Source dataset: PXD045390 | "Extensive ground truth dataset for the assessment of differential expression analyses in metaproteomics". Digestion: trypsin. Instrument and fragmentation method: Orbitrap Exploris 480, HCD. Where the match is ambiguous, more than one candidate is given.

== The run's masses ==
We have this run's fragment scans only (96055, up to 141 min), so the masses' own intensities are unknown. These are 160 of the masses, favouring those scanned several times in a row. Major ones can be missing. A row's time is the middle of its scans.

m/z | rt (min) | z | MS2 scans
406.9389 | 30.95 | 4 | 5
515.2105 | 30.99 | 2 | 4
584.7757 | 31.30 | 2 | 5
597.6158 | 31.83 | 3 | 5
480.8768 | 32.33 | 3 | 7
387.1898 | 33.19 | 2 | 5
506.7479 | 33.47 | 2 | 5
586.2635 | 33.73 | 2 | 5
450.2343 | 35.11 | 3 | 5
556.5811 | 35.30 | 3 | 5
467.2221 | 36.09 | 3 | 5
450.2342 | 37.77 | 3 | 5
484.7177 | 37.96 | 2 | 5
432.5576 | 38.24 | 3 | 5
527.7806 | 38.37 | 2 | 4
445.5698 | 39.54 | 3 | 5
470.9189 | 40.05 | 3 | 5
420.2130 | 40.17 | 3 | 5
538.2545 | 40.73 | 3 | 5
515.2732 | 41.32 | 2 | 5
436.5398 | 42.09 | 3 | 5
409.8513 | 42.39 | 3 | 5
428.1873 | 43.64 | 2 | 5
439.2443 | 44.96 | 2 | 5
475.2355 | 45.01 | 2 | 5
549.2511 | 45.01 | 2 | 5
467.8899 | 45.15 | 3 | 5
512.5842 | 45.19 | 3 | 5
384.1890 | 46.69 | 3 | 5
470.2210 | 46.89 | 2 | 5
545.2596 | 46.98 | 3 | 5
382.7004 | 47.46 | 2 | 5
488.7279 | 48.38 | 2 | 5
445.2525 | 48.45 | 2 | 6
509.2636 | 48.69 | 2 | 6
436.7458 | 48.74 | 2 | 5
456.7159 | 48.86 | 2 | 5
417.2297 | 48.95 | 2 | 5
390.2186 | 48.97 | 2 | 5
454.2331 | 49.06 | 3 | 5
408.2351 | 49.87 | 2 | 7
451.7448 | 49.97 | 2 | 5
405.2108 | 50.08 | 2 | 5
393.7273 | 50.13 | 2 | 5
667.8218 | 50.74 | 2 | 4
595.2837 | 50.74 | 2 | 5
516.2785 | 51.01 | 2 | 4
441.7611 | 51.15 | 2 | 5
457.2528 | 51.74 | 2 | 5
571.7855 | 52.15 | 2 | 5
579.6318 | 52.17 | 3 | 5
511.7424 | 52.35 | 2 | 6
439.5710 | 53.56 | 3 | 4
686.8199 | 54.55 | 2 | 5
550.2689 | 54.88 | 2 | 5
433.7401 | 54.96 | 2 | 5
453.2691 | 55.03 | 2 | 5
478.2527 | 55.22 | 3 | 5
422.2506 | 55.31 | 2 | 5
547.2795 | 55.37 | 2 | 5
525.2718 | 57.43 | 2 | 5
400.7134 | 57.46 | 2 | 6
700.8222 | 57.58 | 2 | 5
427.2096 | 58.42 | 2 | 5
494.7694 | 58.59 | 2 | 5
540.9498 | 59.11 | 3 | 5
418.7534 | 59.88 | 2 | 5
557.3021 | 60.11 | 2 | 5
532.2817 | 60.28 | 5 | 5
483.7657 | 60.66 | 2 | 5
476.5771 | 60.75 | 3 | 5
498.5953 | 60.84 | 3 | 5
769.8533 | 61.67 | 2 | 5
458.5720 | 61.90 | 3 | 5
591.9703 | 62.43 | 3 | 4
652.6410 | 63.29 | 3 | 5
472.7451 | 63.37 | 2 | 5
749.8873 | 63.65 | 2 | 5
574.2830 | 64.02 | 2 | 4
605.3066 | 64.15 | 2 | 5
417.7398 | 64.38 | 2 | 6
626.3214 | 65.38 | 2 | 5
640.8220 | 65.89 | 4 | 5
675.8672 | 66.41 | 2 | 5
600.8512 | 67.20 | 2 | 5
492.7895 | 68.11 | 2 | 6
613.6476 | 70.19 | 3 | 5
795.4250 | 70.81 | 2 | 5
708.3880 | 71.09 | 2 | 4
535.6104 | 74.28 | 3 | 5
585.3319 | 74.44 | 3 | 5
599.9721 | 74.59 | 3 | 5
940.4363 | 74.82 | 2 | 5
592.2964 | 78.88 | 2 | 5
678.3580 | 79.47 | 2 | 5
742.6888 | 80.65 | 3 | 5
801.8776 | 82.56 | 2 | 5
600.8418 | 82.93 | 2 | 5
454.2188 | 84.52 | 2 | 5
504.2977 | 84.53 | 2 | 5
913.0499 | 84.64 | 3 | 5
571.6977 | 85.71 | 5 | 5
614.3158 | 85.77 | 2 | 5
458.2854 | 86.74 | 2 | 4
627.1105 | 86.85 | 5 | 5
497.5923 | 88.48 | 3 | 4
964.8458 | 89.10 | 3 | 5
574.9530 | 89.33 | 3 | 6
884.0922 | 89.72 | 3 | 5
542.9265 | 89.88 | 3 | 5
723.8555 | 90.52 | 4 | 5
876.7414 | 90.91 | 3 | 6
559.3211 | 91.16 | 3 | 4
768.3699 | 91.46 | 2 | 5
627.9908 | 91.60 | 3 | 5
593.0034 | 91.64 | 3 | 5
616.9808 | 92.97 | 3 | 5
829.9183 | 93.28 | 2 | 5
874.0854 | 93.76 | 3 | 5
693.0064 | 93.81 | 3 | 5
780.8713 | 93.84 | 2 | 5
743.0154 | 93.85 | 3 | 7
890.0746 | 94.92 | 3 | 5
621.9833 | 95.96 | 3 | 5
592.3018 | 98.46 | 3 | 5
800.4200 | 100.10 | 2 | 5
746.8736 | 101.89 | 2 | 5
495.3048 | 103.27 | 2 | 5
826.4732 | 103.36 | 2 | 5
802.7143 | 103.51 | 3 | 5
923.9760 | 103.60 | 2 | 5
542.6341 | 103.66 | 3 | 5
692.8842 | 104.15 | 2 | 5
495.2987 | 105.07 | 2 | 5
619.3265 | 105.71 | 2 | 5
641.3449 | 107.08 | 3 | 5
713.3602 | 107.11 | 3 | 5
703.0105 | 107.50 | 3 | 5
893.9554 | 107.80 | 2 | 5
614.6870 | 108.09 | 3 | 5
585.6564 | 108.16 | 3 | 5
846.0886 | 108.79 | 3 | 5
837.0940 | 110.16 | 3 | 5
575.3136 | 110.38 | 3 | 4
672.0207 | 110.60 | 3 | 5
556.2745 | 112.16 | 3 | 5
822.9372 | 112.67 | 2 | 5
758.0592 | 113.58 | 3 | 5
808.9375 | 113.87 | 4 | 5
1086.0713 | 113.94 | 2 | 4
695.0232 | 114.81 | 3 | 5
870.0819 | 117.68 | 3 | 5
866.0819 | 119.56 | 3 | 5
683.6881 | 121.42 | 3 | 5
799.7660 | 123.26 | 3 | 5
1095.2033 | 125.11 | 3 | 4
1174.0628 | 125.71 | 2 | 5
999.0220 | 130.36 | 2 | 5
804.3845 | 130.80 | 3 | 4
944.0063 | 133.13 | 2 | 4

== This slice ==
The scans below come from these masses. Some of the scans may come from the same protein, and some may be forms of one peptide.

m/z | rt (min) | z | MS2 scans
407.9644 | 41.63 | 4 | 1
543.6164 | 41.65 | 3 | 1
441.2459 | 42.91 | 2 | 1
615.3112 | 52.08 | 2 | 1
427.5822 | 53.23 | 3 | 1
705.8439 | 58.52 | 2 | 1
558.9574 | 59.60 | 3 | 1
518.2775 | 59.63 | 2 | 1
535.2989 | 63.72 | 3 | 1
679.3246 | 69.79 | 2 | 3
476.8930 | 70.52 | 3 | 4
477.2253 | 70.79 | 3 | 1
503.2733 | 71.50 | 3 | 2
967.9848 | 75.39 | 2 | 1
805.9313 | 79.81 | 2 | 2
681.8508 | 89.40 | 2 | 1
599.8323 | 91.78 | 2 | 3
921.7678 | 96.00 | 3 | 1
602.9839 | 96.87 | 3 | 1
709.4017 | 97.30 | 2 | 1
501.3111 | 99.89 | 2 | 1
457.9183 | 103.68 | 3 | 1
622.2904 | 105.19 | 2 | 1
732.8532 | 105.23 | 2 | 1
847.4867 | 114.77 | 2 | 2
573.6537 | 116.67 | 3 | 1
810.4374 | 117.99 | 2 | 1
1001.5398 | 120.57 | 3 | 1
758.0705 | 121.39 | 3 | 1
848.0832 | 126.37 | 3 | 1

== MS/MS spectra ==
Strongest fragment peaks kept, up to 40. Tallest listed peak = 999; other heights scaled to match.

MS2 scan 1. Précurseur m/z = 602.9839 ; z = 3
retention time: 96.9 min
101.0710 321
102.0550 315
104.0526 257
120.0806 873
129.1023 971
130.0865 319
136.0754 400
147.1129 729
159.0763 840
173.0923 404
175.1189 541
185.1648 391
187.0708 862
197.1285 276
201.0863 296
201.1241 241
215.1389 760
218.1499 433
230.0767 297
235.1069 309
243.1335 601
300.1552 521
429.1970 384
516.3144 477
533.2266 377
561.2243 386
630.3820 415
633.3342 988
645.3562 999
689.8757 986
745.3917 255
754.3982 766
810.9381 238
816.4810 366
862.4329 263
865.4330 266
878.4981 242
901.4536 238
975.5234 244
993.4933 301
Match: DALEIGYQARPDIFAK
Est. probability: 90%
Source protein: Hydantoin utilization protein A (hyuA1, Q1MGI3, Rhizobium johnstonii)
Ion assignments: {"633.3342": "y11(2+)", "689.8757": "y12(2+)", "129.1023": "y1-H2O", "120.0806": "Imm-F", "187.0708": "b2", "159.0763": "a2", "754.3982": "y13(2+)", "215.1389": "int(LE-CO)", "147.1129": "y1", "243.1335": "int(LE)", "300.1552": "b3", "218.1499": "y2", "136.0754": "Imm-Y", "429.1970": "b4", "101.0710": "Imm-Q", "130.0865": "y1-NH3", "102.0550": "Imm-E", "745.3917": "y13-H2O(2+)", "201.1241": "y2-NH3", "810.9381": "y14(2+)"}

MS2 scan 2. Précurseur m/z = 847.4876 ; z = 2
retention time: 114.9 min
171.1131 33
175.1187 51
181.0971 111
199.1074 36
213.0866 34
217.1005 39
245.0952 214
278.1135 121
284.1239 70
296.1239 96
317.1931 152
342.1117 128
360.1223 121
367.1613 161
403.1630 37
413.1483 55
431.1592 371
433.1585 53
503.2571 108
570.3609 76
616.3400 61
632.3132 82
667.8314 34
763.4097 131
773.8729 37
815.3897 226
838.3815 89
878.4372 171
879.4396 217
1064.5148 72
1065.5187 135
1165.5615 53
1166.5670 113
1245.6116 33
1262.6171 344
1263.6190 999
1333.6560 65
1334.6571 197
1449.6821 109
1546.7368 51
Match: TPQGIQWLTVPVQVK
Est. probability: 60%
Alternatives: something else [40%]
Source protein: WbqC family protein (RL0804, Q1ML56, Rhizobium johnstonii), if the peptide is right
Ion assignments: {"367.1613": "b4-NH3", "181.0971": "b2-H2O", "570.3609": "y5", "199.1074": "b2", "171.1131": "a2"}
Probably mixed in: M(+15.99)PDAPTWDFIADAAR, 2+, precursor 846.89. Ions: y1 175.1187, b2 245.0952, y3 317.1931, b3 360.1223, b4 431.1592, y5 503.2571, y6 616.3400, y7 763.4097, y8 878.4372, y9 1064.5148, y10 1165.5615, y11 1262.6171, y12 1333.6560

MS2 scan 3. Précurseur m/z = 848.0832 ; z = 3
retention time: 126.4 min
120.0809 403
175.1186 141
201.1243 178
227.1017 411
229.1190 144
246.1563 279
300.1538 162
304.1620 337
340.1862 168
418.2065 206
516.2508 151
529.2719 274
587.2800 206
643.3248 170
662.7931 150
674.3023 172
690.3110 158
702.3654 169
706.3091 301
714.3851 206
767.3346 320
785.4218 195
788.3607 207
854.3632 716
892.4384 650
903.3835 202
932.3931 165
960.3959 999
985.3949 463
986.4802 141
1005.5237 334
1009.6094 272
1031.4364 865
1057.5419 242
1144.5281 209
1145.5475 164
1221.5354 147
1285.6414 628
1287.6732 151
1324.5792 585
Match: VPFEQIASNALDLLAGDNSPADER
Est. probability: 99%
Source protein: HTH-type transcriptional regulator (RL3595, Q1MD93, Rhizobium johnstonii)
Ion assignments: {"960.3959": "y9", "1031.4364": "y10", "1285.6414": "b12", "120.0809": "Imm-F", "304.1620": "y2", "1057.5419": "b10", "1144.5281": "y11", "788.3607": "y7", "714.3851": "b6", "587.2800": "y5", "903.3835": "y8", "785.4218": "b7", "201.1243": "int(LD-CO)", "674.3023": "y6", "300.1538": "int(ALD)", "229.1190": "int(LD)", "175.1186": "y1", "986.4802": "b9"}
Probably mixed in: SGDLDAFPEFAAPELMSSFDGDAR, 3+, precursor 849.04. Ions: y2 246.1563, y4 418.2065, b7 706.3091, y7 767.3346, y8 854.3632, y12 1324.5792

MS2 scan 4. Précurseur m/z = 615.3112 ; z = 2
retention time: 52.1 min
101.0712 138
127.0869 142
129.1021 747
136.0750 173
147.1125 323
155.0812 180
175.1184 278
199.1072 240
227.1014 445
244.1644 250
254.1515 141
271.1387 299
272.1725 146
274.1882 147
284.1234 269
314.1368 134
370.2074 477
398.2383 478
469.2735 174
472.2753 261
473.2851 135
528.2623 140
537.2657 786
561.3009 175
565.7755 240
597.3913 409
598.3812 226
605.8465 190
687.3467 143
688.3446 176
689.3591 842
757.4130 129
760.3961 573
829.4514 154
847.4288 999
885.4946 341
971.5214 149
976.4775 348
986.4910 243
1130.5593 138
Match: VGPESAGAYPGPK
Est. probability: 99%
Source protein: Hydantoin utilization protein A (hyuA1, Q1MGI3, Rhizobium johnstonii)
Ion assignments: {"847.4288": "y9", "689.3591": "y7", "537.2657": "y11(2+)", "129.1021": "a2", "760.3961": "y8", "398.2383": "y4", "227.1014": "int(PE)", "976.4775": "y10", "147.1125": "y1", "284.1234": "int(GPE)", "244.1644": "y2", "565.7755": "y12(2+)", "199.1072": "int(PE-CO)", "155.0812": "int(GP)", "561.3009": "y5", "136.0750": "Imm-Y", "127.0869": "int(GP-CO)", "254.1515": "b3", "528.2623": "y11-H2O(2+)"}

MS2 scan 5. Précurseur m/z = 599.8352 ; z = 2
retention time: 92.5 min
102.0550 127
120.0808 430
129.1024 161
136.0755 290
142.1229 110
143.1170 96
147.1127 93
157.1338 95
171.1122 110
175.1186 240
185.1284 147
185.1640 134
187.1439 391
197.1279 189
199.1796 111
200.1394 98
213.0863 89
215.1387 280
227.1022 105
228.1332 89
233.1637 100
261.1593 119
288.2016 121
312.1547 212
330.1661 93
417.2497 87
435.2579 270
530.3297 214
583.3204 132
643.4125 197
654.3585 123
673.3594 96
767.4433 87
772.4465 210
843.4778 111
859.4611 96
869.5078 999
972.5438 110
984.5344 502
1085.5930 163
Match: LTDPEILELR
Est. probability: 99%
Source protein: Hydantoin utilization protein A (hyuA1, Q1MGI3, Rhizobium johnstonii)
Ion assignments: {"869.5078": "y7", "984.5344": "y8", "187.1439": "a2", "215.1387": "b2", "435.2579": "y7(2+)", "175.1186": "y1", "530.3297": "y4", "312.1547": "b3-H2O", "643.4125": "y5", "197.1279": "b2-H2O", "102.0550": "Imm-E", "288.2016": "y2", "227.1022": "int(PE)", "330.1661": "b3", "213.0863": "int(DP)", "417.2497": "y3"}

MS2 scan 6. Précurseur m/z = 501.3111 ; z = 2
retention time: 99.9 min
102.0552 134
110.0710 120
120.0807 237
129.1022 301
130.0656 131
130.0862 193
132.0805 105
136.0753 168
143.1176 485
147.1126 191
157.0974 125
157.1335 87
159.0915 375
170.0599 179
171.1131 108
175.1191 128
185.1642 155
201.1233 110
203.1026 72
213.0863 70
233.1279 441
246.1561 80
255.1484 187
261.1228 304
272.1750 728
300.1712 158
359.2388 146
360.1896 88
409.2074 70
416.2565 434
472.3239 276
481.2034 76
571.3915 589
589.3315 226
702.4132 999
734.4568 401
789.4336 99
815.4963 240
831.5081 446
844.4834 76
Match: GIPYVLALR
Est. probability: 95%
Source protein: HTH-type transcriptional regulator (RL3595, Q1MD93, Rhizobium johnstonii)
Ion assignments: {"571.3915": "y5", "143.1176": "a2", "831.5081": "y7", "416.2565": "y7(2+)", "734.4568": "y6", "472.3239": "y4", "136.0753": "Imm-Y", "359.2388": "y3", "175.1191": "y1", "171.1131": "b2", "360.1896": "int(PYV)"}

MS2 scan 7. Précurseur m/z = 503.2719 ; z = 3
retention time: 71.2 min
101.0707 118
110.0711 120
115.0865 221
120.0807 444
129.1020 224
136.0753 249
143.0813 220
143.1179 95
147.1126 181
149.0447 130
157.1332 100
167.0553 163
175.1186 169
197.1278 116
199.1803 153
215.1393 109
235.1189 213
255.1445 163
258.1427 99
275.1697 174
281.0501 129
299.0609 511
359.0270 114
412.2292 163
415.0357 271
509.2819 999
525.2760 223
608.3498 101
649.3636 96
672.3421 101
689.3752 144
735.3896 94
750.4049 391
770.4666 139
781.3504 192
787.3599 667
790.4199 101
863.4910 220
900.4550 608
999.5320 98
Match: N(+0.98)GRPVFDLVPHQK
Est. probability: 98%
Source protein: Antitoxin (RL3442, Q1MDP7, Rhizobium johnstonii)
Ion assignments: {"509.2819": "y4", "900.4550": "b8", "120.0807": "Imm-F", "129.1020": "y1-H2O", "525.2760": "b5", "235.1189": "int(PH)", "147.1126": "y1", "275.1697": "y2", "412.2292": "y3", "255.1445": "y4(2+)", "110.0711": "Imm-H", "101.0707": "Imm-Q", "197.1278": "int(PV)", "672.3421": "b6", "608.3498": "y5", "258.1427": "y2-NH3", "999.5320": "b9"}

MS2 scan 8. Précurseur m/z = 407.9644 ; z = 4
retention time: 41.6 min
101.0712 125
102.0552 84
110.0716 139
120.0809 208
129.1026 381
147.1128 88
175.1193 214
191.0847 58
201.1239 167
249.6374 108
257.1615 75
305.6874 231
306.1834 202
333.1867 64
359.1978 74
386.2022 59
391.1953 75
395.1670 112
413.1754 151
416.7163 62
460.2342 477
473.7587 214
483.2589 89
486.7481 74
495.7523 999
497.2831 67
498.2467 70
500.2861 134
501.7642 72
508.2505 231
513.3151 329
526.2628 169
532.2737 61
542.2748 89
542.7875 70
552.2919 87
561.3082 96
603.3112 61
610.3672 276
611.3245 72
Match: STHSLIASDRVEGTR
Est. probability: 99%
Source protein: PRC-barrel domain-containing protein (RL0506, Q1MM04, Rhizobium johnstonii)
Ion assignments: {"495.7523": "y9(2+)", "460.2342": "y8(2+)", "508.2505": "b5-H2O", "175.1193": "y1", "526.2628": "b5", "201.1239": "int(SL)", "413.1754": "b4", "110.0716": "Imm-H", "395.1670": "b4-H2O", "561.3082": "y5", "552.2919": "y10(2+)", "102.0552": "Imm-E", "359.1978": "y6(2+)", "486.7481": "y9-H2O(2+)", "333.1867": "y3", "416.7163": "y7(2+)"}

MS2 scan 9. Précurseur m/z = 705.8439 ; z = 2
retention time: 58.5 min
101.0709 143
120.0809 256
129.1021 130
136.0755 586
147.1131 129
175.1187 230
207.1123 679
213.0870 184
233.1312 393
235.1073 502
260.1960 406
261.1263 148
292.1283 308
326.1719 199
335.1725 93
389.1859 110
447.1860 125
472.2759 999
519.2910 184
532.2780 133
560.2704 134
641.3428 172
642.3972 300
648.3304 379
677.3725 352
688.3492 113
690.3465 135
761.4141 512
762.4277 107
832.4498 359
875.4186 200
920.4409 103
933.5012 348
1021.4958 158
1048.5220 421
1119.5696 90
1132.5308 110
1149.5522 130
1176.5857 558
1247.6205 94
Match: YAGADTALETTAAR
Est. probability: 99%
Source protein: Hydantoin utilization protein A (hyuA1, Q1MGI3, Rhizobium johnstonii)
Ion assignments: {"207.1123": "a2", "136.0755": "Imm-Y", "1176.5857": "y12", "761.4141": "y7", "235.1073": "b2", "1048.5220": "y10", "648.3304": "y6", "832.4498": "y8", "933.5012": "y9", "292.1283": "b3", "175.1187": "y1", "519.2910": "y5", "1247.6205": "y13", "1119.5696": "y11"}

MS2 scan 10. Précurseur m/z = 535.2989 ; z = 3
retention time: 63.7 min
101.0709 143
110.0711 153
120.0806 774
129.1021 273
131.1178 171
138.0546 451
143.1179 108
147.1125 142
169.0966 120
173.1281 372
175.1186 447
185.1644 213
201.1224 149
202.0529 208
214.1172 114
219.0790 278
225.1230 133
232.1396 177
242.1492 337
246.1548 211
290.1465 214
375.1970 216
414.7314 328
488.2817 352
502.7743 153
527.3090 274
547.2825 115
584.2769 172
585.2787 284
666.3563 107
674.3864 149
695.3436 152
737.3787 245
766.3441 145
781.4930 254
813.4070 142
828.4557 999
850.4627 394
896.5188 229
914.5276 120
Match: KKTAVSEAAVMEAIR
Est. probability: 45%
Alternatives: something else [55%]
Source protein: Phage tail assembly protein (AU473_00025, A0AAN1AD02, Escherichia coli), if the peptide is right
Ion assignments: {"175.1186": "y1", "488.2817": "y4", "129.1021": "b2(2+)"}

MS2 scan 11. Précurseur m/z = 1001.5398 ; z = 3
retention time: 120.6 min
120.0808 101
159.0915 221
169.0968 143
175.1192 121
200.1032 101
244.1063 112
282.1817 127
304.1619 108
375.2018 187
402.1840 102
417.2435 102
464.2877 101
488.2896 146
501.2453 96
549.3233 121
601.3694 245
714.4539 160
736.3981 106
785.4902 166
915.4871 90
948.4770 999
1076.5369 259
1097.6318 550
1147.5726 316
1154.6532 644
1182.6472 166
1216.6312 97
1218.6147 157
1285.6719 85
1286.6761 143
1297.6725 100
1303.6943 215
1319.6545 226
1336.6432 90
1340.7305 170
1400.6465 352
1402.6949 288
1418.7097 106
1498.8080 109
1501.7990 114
Match: QASLDLPLHAGSIPAIVTAAQPLSEEAFR
Est. probability: 90%
Source protein: Hydantoin utilization protein A (hyuA1, Q1MGI3, Rhizobium johnstonii)
Ion assignments: {"948.4770": "y8", "1147.5726": "y10", "1076.5369": "y9", "1319.6545": "y12", "1303.6943": "b13", "1218.6147": "y11", "1286.6761": "b13-NH3", "282.1817": "int(IPA)", "175.1192": "y1", "1501.7990": "precursor(2+)", "736.3981": "b15(2+)", "1418.7097": "y13", "120.0808": "Imm-F", "200.1032": "b2", "1285.6719": "b13-H2O"}
Probably mixed in: GWETTGQQVQGYTAGTWGPSQAIALIER, 3+, precursor 1002.50. Ions: b2 244.1063, y2 304.1619, y3 417.2435, y5 601.3694, y6 714.4539, y7 785.4902, y10 1097.6318, y11 1154.6532, y12 1340.7305, y14 1498.8080

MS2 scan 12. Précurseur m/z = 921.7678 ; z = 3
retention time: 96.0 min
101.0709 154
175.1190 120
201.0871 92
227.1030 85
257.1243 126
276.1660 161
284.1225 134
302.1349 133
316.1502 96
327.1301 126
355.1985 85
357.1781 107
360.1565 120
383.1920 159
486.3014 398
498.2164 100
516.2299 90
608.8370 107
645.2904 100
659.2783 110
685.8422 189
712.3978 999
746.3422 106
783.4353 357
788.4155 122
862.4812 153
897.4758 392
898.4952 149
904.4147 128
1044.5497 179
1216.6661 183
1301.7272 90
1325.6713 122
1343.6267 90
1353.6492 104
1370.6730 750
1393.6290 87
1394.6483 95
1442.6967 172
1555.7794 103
Match: EATVDFTGTSQQQPDNFNAPEPITR
Est. probability: 90%
Source protein: Hydantoin utilization protein A (hyuA1, Q1MGI3, Rhizobium johnstonii)
Ion assignments: {"712.3978": "y6", "1370.6730": "y12", "486.3014": "y4", "897.4758": "y8", "783.4353": "y7", "685.8422": "y12(2+)", "1044.5497": "y9", "276.1660": "y2", "383.1920": "b4-H2O", "101.0709": "Imm-Q", "284.1225": "b3-H2O", "302.1349": "b3", "904.4147": "b9-H2O", "327.1301": "int(PDN)", "257.1243": "int(QQ)", "175.1190": "y1", "659.2783": "int(PDNFNA)", "746.3422": "b7-H2O", "1353.6492": "y12-NH3", "498.2164": "b5-H2O", "645.2904": "b6-H2O", "316.1502": "int(TVD)", "201.0871": "b2", "516.2299": "b5", "1393.6290": "b13", "227.1030": "int(PE)"}

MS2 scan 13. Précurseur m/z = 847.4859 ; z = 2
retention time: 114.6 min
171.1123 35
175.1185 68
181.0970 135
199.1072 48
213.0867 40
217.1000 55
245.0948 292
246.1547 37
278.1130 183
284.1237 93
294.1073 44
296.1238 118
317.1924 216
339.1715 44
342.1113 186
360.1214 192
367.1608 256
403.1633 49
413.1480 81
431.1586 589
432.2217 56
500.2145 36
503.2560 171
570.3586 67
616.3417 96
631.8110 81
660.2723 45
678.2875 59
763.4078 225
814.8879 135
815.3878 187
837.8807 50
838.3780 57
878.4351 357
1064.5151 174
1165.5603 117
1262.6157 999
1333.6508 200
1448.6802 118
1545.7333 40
Match: TPQGIQWLTVPVQVK
Est. probability: 60%
Alternatives: something else [40%]
Source protein: WbqC family protein (RL0804, Q1ML56, Rhizobium johnstonii), if the peptide is right
Ion assignments: {"367.1608": "b4-NH3", "181.0970": "b2-H2O", "570.3586": "y5", "199.1072": "b2", "171.1123": "a2"}
Probably mixed in: M(+15.99)PDAPTWDFIADAAR, 2+, precursor 846.89. Ions: y1 175.1185, b2 245.0948, y2 246.1547, y3 317.1924, b3 360.1214, b4 431.1586, y4 432.2217, y5 503.2560, y6 616.3417, y7 763.4078, y8 878.4351, y9 1064.5151, y10 1165.5603, y11 1262.6157, y12 1333.6508, y13 1448.6802, y14 1545.7333

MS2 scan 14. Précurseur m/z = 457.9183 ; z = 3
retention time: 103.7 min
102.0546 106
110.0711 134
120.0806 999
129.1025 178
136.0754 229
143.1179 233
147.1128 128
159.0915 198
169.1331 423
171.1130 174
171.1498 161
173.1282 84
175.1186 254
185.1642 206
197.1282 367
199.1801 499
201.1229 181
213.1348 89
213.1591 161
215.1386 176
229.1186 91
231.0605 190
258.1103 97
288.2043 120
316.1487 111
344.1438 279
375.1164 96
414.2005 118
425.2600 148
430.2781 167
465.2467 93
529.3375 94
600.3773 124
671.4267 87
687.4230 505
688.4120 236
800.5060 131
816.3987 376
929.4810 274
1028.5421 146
Match: FPVVLEDFHIR
Est. probability: 99%
Source protein: Hydantoin utilization protein A (hyuA1, Q1MGI3, Rhizobium johnstonii)
Ion assignments: {"120.0806": "Imm-F", "816.3987": "y6", "929.4810": "y7", "175.1186": "y1", "425.2600": "y3", "1028.5421": "y8", "110.0711": "Imm-H", "288.2043": "y2", "102.0546": "Imm-E", "465.2467": "y7(2+)", "213.1348": "y3(2+)"}

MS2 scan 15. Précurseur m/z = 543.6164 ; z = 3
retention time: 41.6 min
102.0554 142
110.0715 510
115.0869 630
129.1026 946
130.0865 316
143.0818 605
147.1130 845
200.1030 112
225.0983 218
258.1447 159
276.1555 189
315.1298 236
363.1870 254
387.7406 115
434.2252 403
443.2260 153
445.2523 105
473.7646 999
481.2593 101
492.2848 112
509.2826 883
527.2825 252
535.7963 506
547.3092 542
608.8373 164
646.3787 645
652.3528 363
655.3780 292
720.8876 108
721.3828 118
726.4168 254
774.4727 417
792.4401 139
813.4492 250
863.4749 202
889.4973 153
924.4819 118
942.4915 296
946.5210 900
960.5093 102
Match: STHSLIASDRVEGTR
Est. probability: 60%
Alternatives: something else [40%]
Source protein: PRC-barrel domain-containing protein (RL0506, Q1MM04, Rhizobium johnstonii), if the peptide is right
Ion assignments: {"110.0715": "Imm-H", "652.3528": "y12(2+)", "608.8373": "y11(2+)", "102.0554": "Imm-E", "721.3828": "y13(2+)+i", "720.8876": "y13(2+)"}

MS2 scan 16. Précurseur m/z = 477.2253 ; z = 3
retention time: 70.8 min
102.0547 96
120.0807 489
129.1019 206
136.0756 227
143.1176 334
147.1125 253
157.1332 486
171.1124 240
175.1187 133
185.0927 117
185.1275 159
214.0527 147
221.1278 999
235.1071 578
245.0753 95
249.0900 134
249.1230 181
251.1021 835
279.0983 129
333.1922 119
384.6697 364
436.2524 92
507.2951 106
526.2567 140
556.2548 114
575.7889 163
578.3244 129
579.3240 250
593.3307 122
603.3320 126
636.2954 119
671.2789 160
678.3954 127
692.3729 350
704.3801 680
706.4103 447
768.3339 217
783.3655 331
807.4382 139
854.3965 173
Match: DYVDEEVFKER at M+1
Est. probability: 90%
Source protein: WbqC family protein (RL0804, Q1ML56, Rhizobium johnstonii)
Ion assignments: {"251.1021": "a2", "120.0807": "Imm-F", "579.3240": "y4", "136.0756": "Imm-Y", "575.7889": "y9(2+)", "526.2567": "y8(2+)", "807.4382": "y6", "175.1187": "y1", "279.0983": "b2", "678.3954": "y5", "102.0547": "Imm-E"}

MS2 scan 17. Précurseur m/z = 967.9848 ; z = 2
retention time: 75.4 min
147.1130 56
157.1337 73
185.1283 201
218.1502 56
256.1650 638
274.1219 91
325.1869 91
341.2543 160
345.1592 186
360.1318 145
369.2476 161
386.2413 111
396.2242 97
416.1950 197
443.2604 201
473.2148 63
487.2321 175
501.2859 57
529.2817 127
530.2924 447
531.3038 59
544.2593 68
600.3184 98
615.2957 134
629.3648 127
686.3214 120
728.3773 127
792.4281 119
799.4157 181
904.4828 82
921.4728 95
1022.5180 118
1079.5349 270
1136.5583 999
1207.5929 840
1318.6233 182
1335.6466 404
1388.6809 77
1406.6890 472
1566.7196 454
Match: LAALC(+57.02)AQAGGTEYVSGPAAK
Est. probability: 99%
Source protein: WbqC family protein (RL0804, Q1ML56, Rhizobium johnstonii)
Ion assignments: {"1136.5583": "y12", "1207.5929": "y13", "256.1650": "b3", "1406.6890": "y15", "1566.7196": "y16", "530.2924": "y6", "1335.6466": "y14", "1079.5349": "y11", "443.2604": "y5", "185.1283": "b2", "416.1950": "int(AALC(+57.02))", "345.1592": "int(ALC(+57.02))", "1318.6233": "y14-NH3", "799.4157": "b8", "369.2476": "b4", "341.2543": "a4", "360.1318": "int(C(+57.02)AQ)", "529.2817": "b5", "728.3773": "b7", "629.3648": "y7", "792.4281": "y8", "1022.5180": "y10", "386.2413": "y4", "600.3184": "b6", "921.4728": "y9", "274.1219": "int(LC(+57.02))", "1388.6809": "y15-H2O", "157.1337": "a2", "473.2148": "int(LC(+57.02)AQ)", "501.2859": "a5", "147.1130": "y1", "218.1502": "y2"}

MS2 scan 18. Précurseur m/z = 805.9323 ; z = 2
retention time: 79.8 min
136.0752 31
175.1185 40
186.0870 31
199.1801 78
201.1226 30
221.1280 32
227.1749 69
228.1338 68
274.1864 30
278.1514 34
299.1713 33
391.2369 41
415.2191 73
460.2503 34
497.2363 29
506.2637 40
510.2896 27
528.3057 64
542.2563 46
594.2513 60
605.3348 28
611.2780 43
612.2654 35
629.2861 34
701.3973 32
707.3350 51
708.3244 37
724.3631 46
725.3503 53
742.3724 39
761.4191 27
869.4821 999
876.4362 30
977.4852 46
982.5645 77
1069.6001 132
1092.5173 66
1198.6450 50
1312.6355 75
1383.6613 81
Match: LNANESIPAGAIGEVR
Est. probability: 99%
Source protein: Hydantoin utilization protein A (hyuA1, Q1MGI3, Rhizobium johnstonii)
Ion assignments: {"869.4821": "y9", "1069.6001": "y11", "982.5645": "y10", "228.1338": "b2", "725.3503": "b7-NH3", "1198.6450": "y12", "542.2563": "b5", "724.3631": "b7-H2O", "611.2780": "b6-H2O", "175.1185": "y1", "742.3724": "b7", "612.2654": "b6-NH3", "629.2861": "b6", "460.2503": "y4", "299.1713": "b3", "701.3973": "y7", "186.0870": "int(NA)", "201.1226": "int(SI)", "274.1864": "y2"}

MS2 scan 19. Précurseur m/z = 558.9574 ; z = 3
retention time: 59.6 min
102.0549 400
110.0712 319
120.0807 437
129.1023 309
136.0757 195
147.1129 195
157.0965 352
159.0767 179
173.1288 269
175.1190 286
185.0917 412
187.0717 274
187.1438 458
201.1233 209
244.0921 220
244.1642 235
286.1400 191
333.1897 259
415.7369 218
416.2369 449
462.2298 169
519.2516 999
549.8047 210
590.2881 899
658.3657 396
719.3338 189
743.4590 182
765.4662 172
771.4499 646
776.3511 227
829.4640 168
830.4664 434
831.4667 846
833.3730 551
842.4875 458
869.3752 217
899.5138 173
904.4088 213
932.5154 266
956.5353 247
Match: TVRPFGLAGGEAGETGR
Est. probability: 99%
Source protein: Hydantoin utilization protein A (hyuA1, Q1MGI3, Rhizobium johnstonii)
Ion assignments: {"519.2516": "y5", "590.2881": "y6", "771.4499": "b7", "833.3730": "y9", "842.4875": "b8", "120.0807": "Imm-F", "102.0549": "Imm-E", "658.3657": "b6", "175.1190": "y1", "187.0717": "int(GE)", "173.1288": "a2", "333.1897": "y3", "956.5353": "b10", "776.3511": "y8", "244.0921": "int(GGE)", "904.4088": "y10", "201.1233": "b2", "719.3338": "y7", "743.4590": "a7", "159.0767": "int(TG)", "899.5138": "b9", "462.2298": "y4"}

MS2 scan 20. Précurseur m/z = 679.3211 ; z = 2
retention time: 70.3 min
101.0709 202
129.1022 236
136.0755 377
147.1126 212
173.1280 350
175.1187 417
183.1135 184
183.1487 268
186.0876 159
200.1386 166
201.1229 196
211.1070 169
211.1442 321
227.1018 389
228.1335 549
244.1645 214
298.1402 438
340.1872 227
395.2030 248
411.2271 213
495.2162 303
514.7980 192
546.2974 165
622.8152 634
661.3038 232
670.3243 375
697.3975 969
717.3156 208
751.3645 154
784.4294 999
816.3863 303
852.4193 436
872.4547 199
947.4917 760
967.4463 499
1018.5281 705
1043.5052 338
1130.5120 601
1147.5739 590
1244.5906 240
Match: LNYDTQLDGYR
Est. probability: 99%
Source protein: PRC-barrel domain-containing protein (RL0506, Q1MM04, Rhizobium johnstonii)
Ion assignments: {"1130.5120": "y9", "228.1335": "b2", "967.4463": "y8", "852.4193": "y7", "175.1187": "y1", "136.0755": "Imm-Y", "395.2030": "y3", "717.3156": "b6-H2O", "101.0709": "Imm-Q", "211.1070": "b2-NH3", "200.1386": "a2", "751.3645": "y6"}
Probably mixed in: LPEAYSPSIQPR, 2+, precursor 679.36. Ions: b2 211.1442, b3 340.1872, y6 697.3975, y7 784.4294, y8 947.4917, y9 1018.5281, y10 1147.5739

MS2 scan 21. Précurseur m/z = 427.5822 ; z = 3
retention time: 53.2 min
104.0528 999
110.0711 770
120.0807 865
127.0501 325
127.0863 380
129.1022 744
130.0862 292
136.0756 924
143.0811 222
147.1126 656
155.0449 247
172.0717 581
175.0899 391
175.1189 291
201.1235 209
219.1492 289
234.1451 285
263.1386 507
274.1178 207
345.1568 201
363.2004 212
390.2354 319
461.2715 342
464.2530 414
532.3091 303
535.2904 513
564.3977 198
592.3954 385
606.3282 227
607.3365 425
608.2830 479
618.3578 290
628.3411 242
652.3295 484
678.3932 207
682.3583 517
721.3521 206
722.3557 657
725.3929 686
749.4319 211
Match: VTIHGVAAAAGVSK
Est. probability: 99%
Source protein: HTH-type transcriptional regulator (RL3595, Q1MD93, Rhizobium johnstonii)
Ion assignments: {"110.0711": "Imm-H", "129.1022": "y1-H2O", "147.1126": "y1", "461.2715": "y5", "390.2354": "y4", "532.3091": "y6", "130.0862": "y1-NH3", "234.1451": "y2", "749.4319": "b8", "201.1235": "b2", "678.3932": "b7"}

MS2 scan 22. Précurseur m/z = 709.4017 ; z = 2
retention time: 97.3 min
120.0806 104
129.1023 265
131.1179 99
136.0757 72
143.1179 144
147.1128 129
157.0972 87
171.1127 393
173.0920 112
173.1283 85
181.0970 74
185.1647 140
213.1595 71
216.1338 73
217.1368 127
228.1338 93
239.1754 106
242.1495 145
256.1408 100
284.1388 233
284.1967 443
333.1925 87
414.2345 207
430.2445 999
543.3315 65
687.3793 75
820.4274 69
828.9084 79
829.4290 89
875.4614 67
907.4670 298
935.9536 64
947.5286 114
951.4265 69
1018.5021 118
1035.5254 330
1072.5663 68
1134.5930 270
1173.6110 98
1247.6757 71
Match: VAIVQSNYIPWK
Est. probability: 90%
Source protein: WbqC family protein (RL0804, Q1ML56, Rhizobium johnstonii)
Ion assignments: {"430.2445": "y3", "284.1967": "b3", "171.1127": "b2", "1035.5254": "y8", "907.4670": "y7", "1134.5930": "y9", "129.1023": "y1-H2O", "284.1388": "int(PW)", "143.1179": "a2", "185.1647": "int(IV-CO)", "147.1128": "y1", "1018.5021": "y8-NH3", "228.1338": "int(VQ)", "333.1925": "y2", "136.0757": "Imm-Y", "1247.6757": "y10", "213.1595": "int(IV)", "820.4274": "y6", "875.4614": "b8", "543.3315": "y4"}

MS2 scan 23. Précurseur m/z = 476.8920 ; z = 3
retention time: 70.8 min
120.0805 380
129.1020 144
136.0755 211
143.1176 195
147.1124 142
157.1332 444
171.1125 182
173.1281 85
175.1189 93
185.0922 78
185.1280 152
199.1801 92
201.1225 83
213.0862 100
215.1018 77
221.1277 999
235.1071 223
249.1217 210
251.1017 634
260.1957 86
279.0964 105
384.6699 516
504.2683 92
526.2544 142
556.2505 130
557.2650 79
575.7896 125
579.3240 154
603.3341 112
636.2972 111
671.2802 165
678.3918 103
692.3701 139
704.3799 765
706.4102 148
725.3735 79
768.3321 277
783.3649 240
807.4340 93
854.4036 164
Match: DYVDEEVFKER
Est. probability: 99%
Source protein: WbqC family protein (RL0804, Q1ML56, Rhizobium johnstonii)
Ion assignments: {"251.1017": "a2", "120.0805": "Imm-F", "136.0755": "Imm-Y", "579.3240": "y4", "526.2544": "y8(2+)", "575.7896": "y9(2+)", "279.0964": "b2", "678.3918": "y5", "175.1189": "y1", "807.4340": "y6"}

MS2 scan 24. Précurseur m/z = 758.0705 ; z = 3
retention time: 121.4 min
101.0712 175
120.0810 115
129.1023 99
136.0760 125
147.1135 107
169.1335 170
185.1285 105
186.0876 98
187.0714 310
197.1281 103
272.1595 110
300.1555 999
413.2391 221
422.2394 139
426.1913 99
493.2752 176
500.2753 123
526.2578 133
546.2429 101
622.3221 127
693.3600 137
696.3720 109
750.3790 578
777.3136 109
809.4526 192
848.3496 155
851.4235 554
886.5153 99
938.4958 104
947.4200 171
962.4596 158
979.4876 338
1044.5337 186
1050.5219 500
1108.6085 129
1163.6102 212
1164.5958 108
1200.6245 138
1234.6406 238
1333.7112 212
Match: DAILSGPAGGVVALAQTGAEAGFAK at M+1
Est. probability: 99%
Source protein: Hydantoin utilization protein A (hyuA1, Q1MGI3, Rhizobium johnstonii)
Ion assignments: {"300.1555": "b3", "750.3790": "y8", "851.4235": "y9", "1050.5219": "y11", "979.4876": "y10", "187.0714": "b2", "1234.6406": "y13", "413.2391": "b4", "1333.7112": "y14", "1163.6102": "y12", "493.2752": "y5", "101.0712": "Imm-Q", "962.4596": "y10-NH3", "422.2394": "y4", "693.3600": "y7", "1108.6085": "b13", "622.3221": "y6", "500.2753": "b5", "120.0810": "Imm-F", "272.1595": "a3", "147.1135": "y1", "185.1285": "int(AI)", "938.4958": "b11", "129.1023": "y1-H2O", "186.0876": "int(AGG)"}

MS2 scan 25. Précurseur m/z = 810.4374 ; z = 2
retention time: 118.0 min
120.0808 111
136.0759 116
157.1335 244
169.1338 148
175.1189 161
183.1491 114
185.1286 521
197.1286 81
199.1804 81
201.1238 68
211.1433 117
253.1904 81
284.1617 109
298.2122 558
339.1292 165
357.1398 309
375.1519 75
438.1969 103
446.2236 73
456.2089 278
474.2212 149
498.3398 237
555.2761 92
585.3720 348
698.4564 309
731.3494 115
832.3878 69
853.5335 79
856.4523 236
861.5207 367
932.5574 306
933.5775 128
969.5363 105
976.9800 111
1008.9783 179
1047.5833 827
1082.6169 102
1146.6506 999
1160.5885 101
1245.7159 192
Match: GDTTVVDAYLSPILR
Est. probability: 99%
Source protein: Hydantoin utilization protein A (hyuA1, Q1MGI3, Rhizobium johnstonii)
Ion assignments: {"1146.6506": "y10", "1047.5833": "y9", "861.5207": "y7", "585.3720": "y5", "698.4564": "y6", "357.1398": "b4-H2O", "932.5574": "y8", "456.2089": "b5-H2O", "498.3398": "y4", "1245.7159": "y11", "175.1189": "y1", "474.2212": "b5", "211.1433": "int(PI)", "136.0759": "Imm-Y", "183.1491": "int(PI-CO)", "555.2761": "b6-H2O", "375.1519": "b4", "446.2236": "a5", "201.1238": "int(TV)"}

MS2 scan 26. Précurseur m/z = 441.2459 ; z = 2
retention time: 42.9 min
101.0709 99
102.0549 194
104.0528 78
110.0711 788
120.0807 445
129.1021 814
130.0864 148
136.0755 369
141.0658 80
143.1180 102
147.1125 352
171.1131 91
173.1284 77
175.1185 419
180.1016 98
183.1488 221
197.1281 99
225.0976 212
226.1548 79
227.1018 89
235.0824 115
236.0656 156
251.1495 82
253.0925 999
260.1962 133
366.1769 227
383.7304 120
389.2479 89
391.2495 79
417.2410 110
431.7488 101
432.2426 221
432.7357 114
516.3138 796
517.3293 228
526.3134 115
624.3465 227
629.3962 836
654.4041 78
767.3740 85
Match: DHIVLER
Est. probability: 99%
Source protein: Hydantoin utilization protein A (hyuA1, Q1MGI3, Rhizobium johnstonii)
Ion assignments: {"253.0925": "b2", "629.3962": "y5", "516.3138": "y4", "110.0711": "Imm-H", "175.1185": "y1", "366.1769": "b3", "432.2426": "precursor-H2O(2+)", "225.0976": "a2", "102.0549": "Imm-E", "383.7304": "y6(2+)", "235.0824": "b2-H2O", "432.7357": "precursor-NH3(2+)", "417.2410": "y3", "251.1495": "int(HI)"}

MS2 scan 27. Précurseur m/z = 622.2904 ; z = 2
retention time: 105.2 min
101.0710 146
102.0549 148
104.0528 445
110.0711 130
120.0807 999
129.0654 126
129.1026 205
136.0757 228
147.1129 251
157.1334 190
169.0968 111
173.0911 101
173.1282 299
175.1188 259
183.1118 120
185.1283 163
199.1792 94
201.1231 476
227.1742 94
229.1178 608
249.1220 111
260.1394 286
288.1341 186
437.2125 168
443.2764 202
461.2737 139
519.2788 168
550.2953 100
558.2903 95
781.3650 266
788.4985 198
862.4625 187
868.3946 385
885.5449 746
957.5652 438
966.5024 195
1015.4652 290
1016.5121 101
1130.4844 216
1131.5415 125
Match: LDFSC(+57.02)AIFDR
Est. probability: 99%
Source protein: Hydantoin utilization protein A (hyuA1, Q1MGI3, Rhizobium johnstonii)
Ion assignments: {"120.0807": "Imm-F", "229.1178": "b2", "201.1231": "a2", "868.3946": "y7", "1015.4652": "y8", "781.3650": "y6", "175.1188": "y1", "1130.4844": "y9", "437.2125": "y3", "550.2953": "y4"}

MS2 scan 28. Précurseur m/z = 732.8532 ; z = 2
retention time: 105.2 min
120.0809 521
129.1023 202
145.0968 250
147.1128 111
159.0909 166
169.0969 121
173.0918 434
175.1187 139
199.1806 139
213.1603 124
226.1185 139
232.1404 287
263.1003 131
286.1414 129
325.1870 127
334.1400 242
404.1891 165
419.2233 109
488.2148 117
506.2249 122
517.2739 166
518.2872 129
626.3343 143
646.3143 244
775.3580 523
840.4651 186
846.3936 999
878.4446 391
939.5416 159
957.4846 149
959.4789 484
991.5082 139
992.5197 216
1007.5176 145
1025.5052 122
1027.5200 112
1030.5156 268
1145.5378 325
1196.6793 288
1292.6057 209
Match: TAFDALAEEIGDGR
Est. probability: 99%
Source protein: Hydantoin utilization protein A (hyuA1, Q1MGI3, Rhizobium johnstonii)
Ion assignments: {"846.3936": "y8", "775.3580": "y7", "120.0809": "Imm-F", "959.4789": "y9", "173.0918": "b2", "1145.5378": "y11", "232.1404": "y2", "1030.5156": "y10", "145.0968": "a2", "646.3143": "y6", "334.1400": "int(AFD)", "1292.6057": "y12", "517.2739": "y5", "404.1891": "y4", "175.1187": "y1", "263.1003": "int(FD)", "286.1414": "int(IGD)", "506.2249": "b5", "488.2148": "b5-H2O"}

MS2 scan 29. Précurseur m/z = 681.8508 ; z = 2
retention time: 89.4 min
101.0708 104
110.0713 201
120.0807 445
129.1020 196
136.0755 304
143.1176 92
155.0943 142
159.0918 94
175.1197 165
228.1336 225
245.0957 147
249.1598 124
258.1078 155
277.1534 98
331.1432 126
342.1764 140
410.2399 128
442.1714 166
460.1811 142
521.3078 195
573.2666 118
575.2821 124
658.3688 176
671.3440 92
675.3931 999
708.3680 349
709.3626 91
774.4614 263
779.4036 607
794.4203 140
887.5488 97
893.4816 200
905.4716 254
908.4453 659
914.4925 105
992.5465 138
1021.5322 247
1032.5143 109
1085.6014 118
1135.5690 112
Match: GGLNLEAGEAYLR
Est. probability: 99%
Source protein: Antitoxin (RL3442, Q1MDP7, Rhizobium johnstonii)
Ion assignments: {"908.4453": "y8", "779.4036": "y7", "708.3680": "y6", "136.0755": "Imm-Y", "1021.5322": "y9", "228.1336": "b3", "175.1197": "y1", "258.1078": "int(EAG)", "342.1764": "b4", "1135.5690": "y10"}

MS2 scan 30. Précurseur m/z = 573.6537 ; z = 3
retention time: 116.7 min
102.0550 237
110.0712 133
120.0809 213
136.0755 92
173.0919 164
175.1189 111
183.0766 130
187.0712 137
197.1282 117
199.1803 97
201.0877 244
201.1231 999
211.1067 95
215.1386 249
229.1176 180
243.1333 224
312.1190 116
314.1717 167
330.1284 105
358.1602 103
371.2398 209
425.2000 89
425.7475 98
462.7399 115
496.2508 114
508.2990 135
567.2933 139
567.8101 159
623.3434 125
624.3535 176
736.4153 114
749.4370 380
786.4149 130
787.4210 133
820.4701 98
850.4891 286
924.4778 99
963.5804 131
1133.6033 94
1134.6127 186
Match: EAELAELLTGALHPVR
Est. probability: 99%
Source protein: Hydantoin utilization protein A (hyuA1, Q1MGI3, Rhizobium johnstonii)
Ion assignments: {"749.4370": "y7", "850.4891": "y8", "201.0877": "b2", "102.0550": "a1", "371.2398": "y3", "314.1717": "int(AEL)", "173.0919": "a2", "508.2990": "y4", "110.0712": "Imm-H", "963.5804": "y9", "183.0766": "b2-H2O", "312.1190": "b3-H2O", "175.1189": "y1", "330.1284": "b3", "425.7475": "y8(2+)", "425.2000": "b4-H2O"}

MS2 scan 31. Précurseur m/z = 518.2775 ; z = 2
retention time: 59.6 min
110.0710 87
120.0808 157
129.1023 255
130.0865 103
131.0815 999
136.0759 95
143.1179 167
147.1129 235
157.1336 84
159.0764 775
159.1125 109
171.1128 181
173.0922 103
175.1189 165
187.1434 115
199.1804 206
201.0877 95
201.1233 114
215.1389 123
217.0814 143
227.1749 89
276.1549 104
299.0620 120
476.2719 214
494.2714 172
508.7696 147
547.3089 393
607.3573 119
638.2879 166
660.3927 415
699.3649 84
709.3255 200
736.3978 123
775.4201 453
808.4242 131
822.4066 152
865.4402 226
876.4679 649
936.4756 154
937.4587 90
Match: VAEELGYVR
Est. probability: 98%
Source protein: HTH-type transcriptional regulator (RL3595, Q1MD93, Rhizobium johnstonii)
Ion assignments: {"865.4402": "y7", "171.1128": "b2", "494.2714": "y4", "143.1179": "a2", "175.1189": "y1", "936.4756": "y8", "736.3978": "y6", "607.3573": "y5", "136.0759": "Imm-Y"}
Probably mixed in: SATDLASLEK, 2+, precursor 517.77. Ions: y1 147.1129, b2 159.0764, y2 276.1549, y4 476.2719, y5 547.3089, y6 660.3927, y7 775.4201, y8 876.4679

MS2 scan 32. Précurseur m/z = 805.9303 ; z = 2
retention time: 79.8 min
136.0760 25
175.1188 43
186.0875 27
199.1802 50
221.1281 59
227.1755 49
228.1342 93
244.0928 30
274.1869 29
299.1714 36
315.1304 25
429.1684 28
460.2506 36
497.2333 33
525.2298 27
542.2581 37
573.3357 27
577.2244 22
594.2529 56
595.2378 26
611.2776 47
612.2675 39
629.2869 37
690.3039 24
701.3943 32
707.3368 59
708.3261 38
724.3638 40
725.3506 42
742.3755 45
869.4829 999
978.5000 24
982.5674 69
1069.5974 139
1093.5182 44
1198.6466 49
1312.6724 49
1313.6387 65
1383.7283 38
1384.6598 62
The same precursor as scan 18 and at about the same time. Recurring here: that scan's y1, y2, y4, y7, y9, y10, y11 and y12.
Match: LNANESIPAGAIGEVR
Est. probability: 99%
Source protein: Hydantoin utilization protein A (hyuA1, Q1MGI3, Rhizobium johnstonii)
Ion assignments: {"869.4829": "y9", "1069.5974": "y11", "228.1342": "b2", "982.5674": "y10", "1198.6466": "y12", "611.2776": "b6-H2O", "742.3755": "b7", "175.1188": "y1", "725.3506": "b7-NH3", "724.3638": "b7-H2O", "612.2675": "b6-NH3", "1383.7283": "y14", "542.2581": "b5", "629.2869": "b6", "460.2506": "y4", "299.1714": "b3", "701.3943": "y7", "244.0928": "int(NE)", "274.1869": "y2", "573.3357": "y5", "525.2298": "b5-NH3", "186.0875": "int(NA)", "315.1304": "int(ANE)"}

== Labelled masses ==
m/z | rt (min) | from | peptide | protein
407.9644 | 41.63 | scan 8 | STHSLIASDRVEGTR | PRC-barrel domain-containing protein (Q1MM04)
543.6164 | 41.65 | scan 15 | STHSLIASDRVEGTR (uncertain) | PRC-barrel domain-containing protein (Q1MM04), if the peptide is right
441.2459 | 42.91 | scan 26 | DHIVLER | hyuA1
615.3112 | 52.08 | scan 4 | VGPESAGAYPGPK | hyuA1
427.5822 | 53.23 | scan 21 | VTIHGVAAAAGVSK | HTH-type transcriptional regulator (Q1MD93)
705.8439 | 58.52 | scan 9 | YAGADTALETTAAR | hyuA1
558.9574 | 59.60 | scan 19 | TVRPFGLAGGEAGETGR | hyuA1
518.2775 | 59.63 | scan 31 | VAEELGYVR | HTH-type transcriptional regulator (Q1MD93)
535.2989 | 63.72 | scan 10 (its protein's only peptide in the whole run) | KKTAVSEAAVMEAIR (only a guess) | Phage tail assembly protein (A0AAN1AD02), if the peptide is right (rests on one peptide)
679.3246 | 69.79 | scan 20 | LNYDTQLDGYR | PRC-barrel domain-containing protein (Q1MM04)
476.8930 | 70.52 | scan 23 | DYVDEEVFKER | WbqC family protein (Q1ML56)
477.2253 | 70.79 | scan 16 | DYVDEEVFKER at M+1 | WbqC family protein (Q1ML56)
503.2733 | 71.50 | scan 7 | N(+0.98)GRPVFDLVPHQK | Antitoxin (Q1MDP7)
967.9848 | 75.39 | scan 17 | LAALC(+57.02)AQAGGTEYVSGPAAK | WbqC family protein (Q1ML56)
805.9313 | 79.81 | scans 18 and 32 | LNANESIPAGAIGEVR | hyuA1
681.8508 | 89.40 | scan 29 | GGLNLEAGEAYLR | Antitoxin (Q1MDP7)
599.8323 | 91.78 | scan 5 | LTDPEILELR | hyuA1
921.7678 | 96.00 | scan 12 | EATVDFTGTSQQQPDNFNAPEPITR | hyuA1
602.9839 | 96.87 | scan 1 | DALEIGYQARPDIFAK | hyuA1
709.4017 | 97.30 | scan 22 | VAIVQSNYIPWK | WbqC family protein (Q1ML56)
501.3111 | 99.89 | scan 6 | GIPYVLALR | HTH-type transcriptional regulator (Q1MD93)
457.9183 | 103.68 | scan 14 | FPVVLEDFHIR | hyuA1
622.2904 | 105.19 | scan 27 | LDFSC(+57.02)AIFDR | hyuA1
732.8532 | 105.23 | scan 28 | TAFDALAEEIGDGR | hyuA1
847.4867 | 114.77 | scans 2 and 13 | TPQGIQWLTVPVQVK (uncertain) | WbqC family protein (Q1ML56), if the peptide is right
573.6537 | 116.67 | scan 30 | EAELAELLTGALHPVR | hyuA1
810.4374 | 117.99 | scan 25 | GDTTVVDAYLSPILR | hyuA1
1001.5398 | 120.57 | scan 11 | QASLDLPLHAGSIPAIVTAAQPLSEEAFR | hyuA1
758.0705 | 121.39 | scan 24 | DAILSGPAGGVVALAQTGAEAGFAK at M+1 | hyuA1
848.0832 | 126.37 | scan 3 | VPFEQIASNALDLLAGDNSPADER | HTH-type transcriptional regulator (Q1MD93)

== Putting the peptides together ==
- Scans 1, 4, 5, 9, 11, 12, 14, 18, 19, 24, 25, 26, 27, 28, 30 and 32: 15 peptides of Hydantoin utilization protein A (hyuA1, Q1MGI3, Rhizobium johnstonii). These scans cover residues 55-70, 98-113, 207-221, 259-283, 343-355, 399-412, 496-524, 546-559, 685-691, 741-750, 865-880, 964-988, 1101-1121 and 1156-1172 of its 1215 residues.
- Scans 3, 6, 21 and 31: 4 peptides of HTH-type transcriptional regulator (RL3595, Q1MD93, Rhizobium johnstonii). These scans cover residues 14-27, 52-60, 151-159 and 301-324 of its 342 residues.
- Scans 7 and 29: 2 peptides of Antitoxin (RL3442, Q1MDP7, Rhizobium johnstonii). These scans cover residues 31-43 and 45-57 of its 86 residues.
- Scans 8 and 20: 2 peptides of PRC-barrel domain-containing protein (RL0506, Q1MM04, Rhizobium johnstonii). These scans cover residues 17-31 and 80-90 of its 130 residues. Scan 15 may belong here too.
- Scans 16, 17, 22 and 23: 3 peptides of WbqC family protein (RL0804, Q1ML56, Rhizobium johnstonii). These scans cover residues 4-15 and 153-183 of its 230 residues. Scans 2 and 13 may belong here too.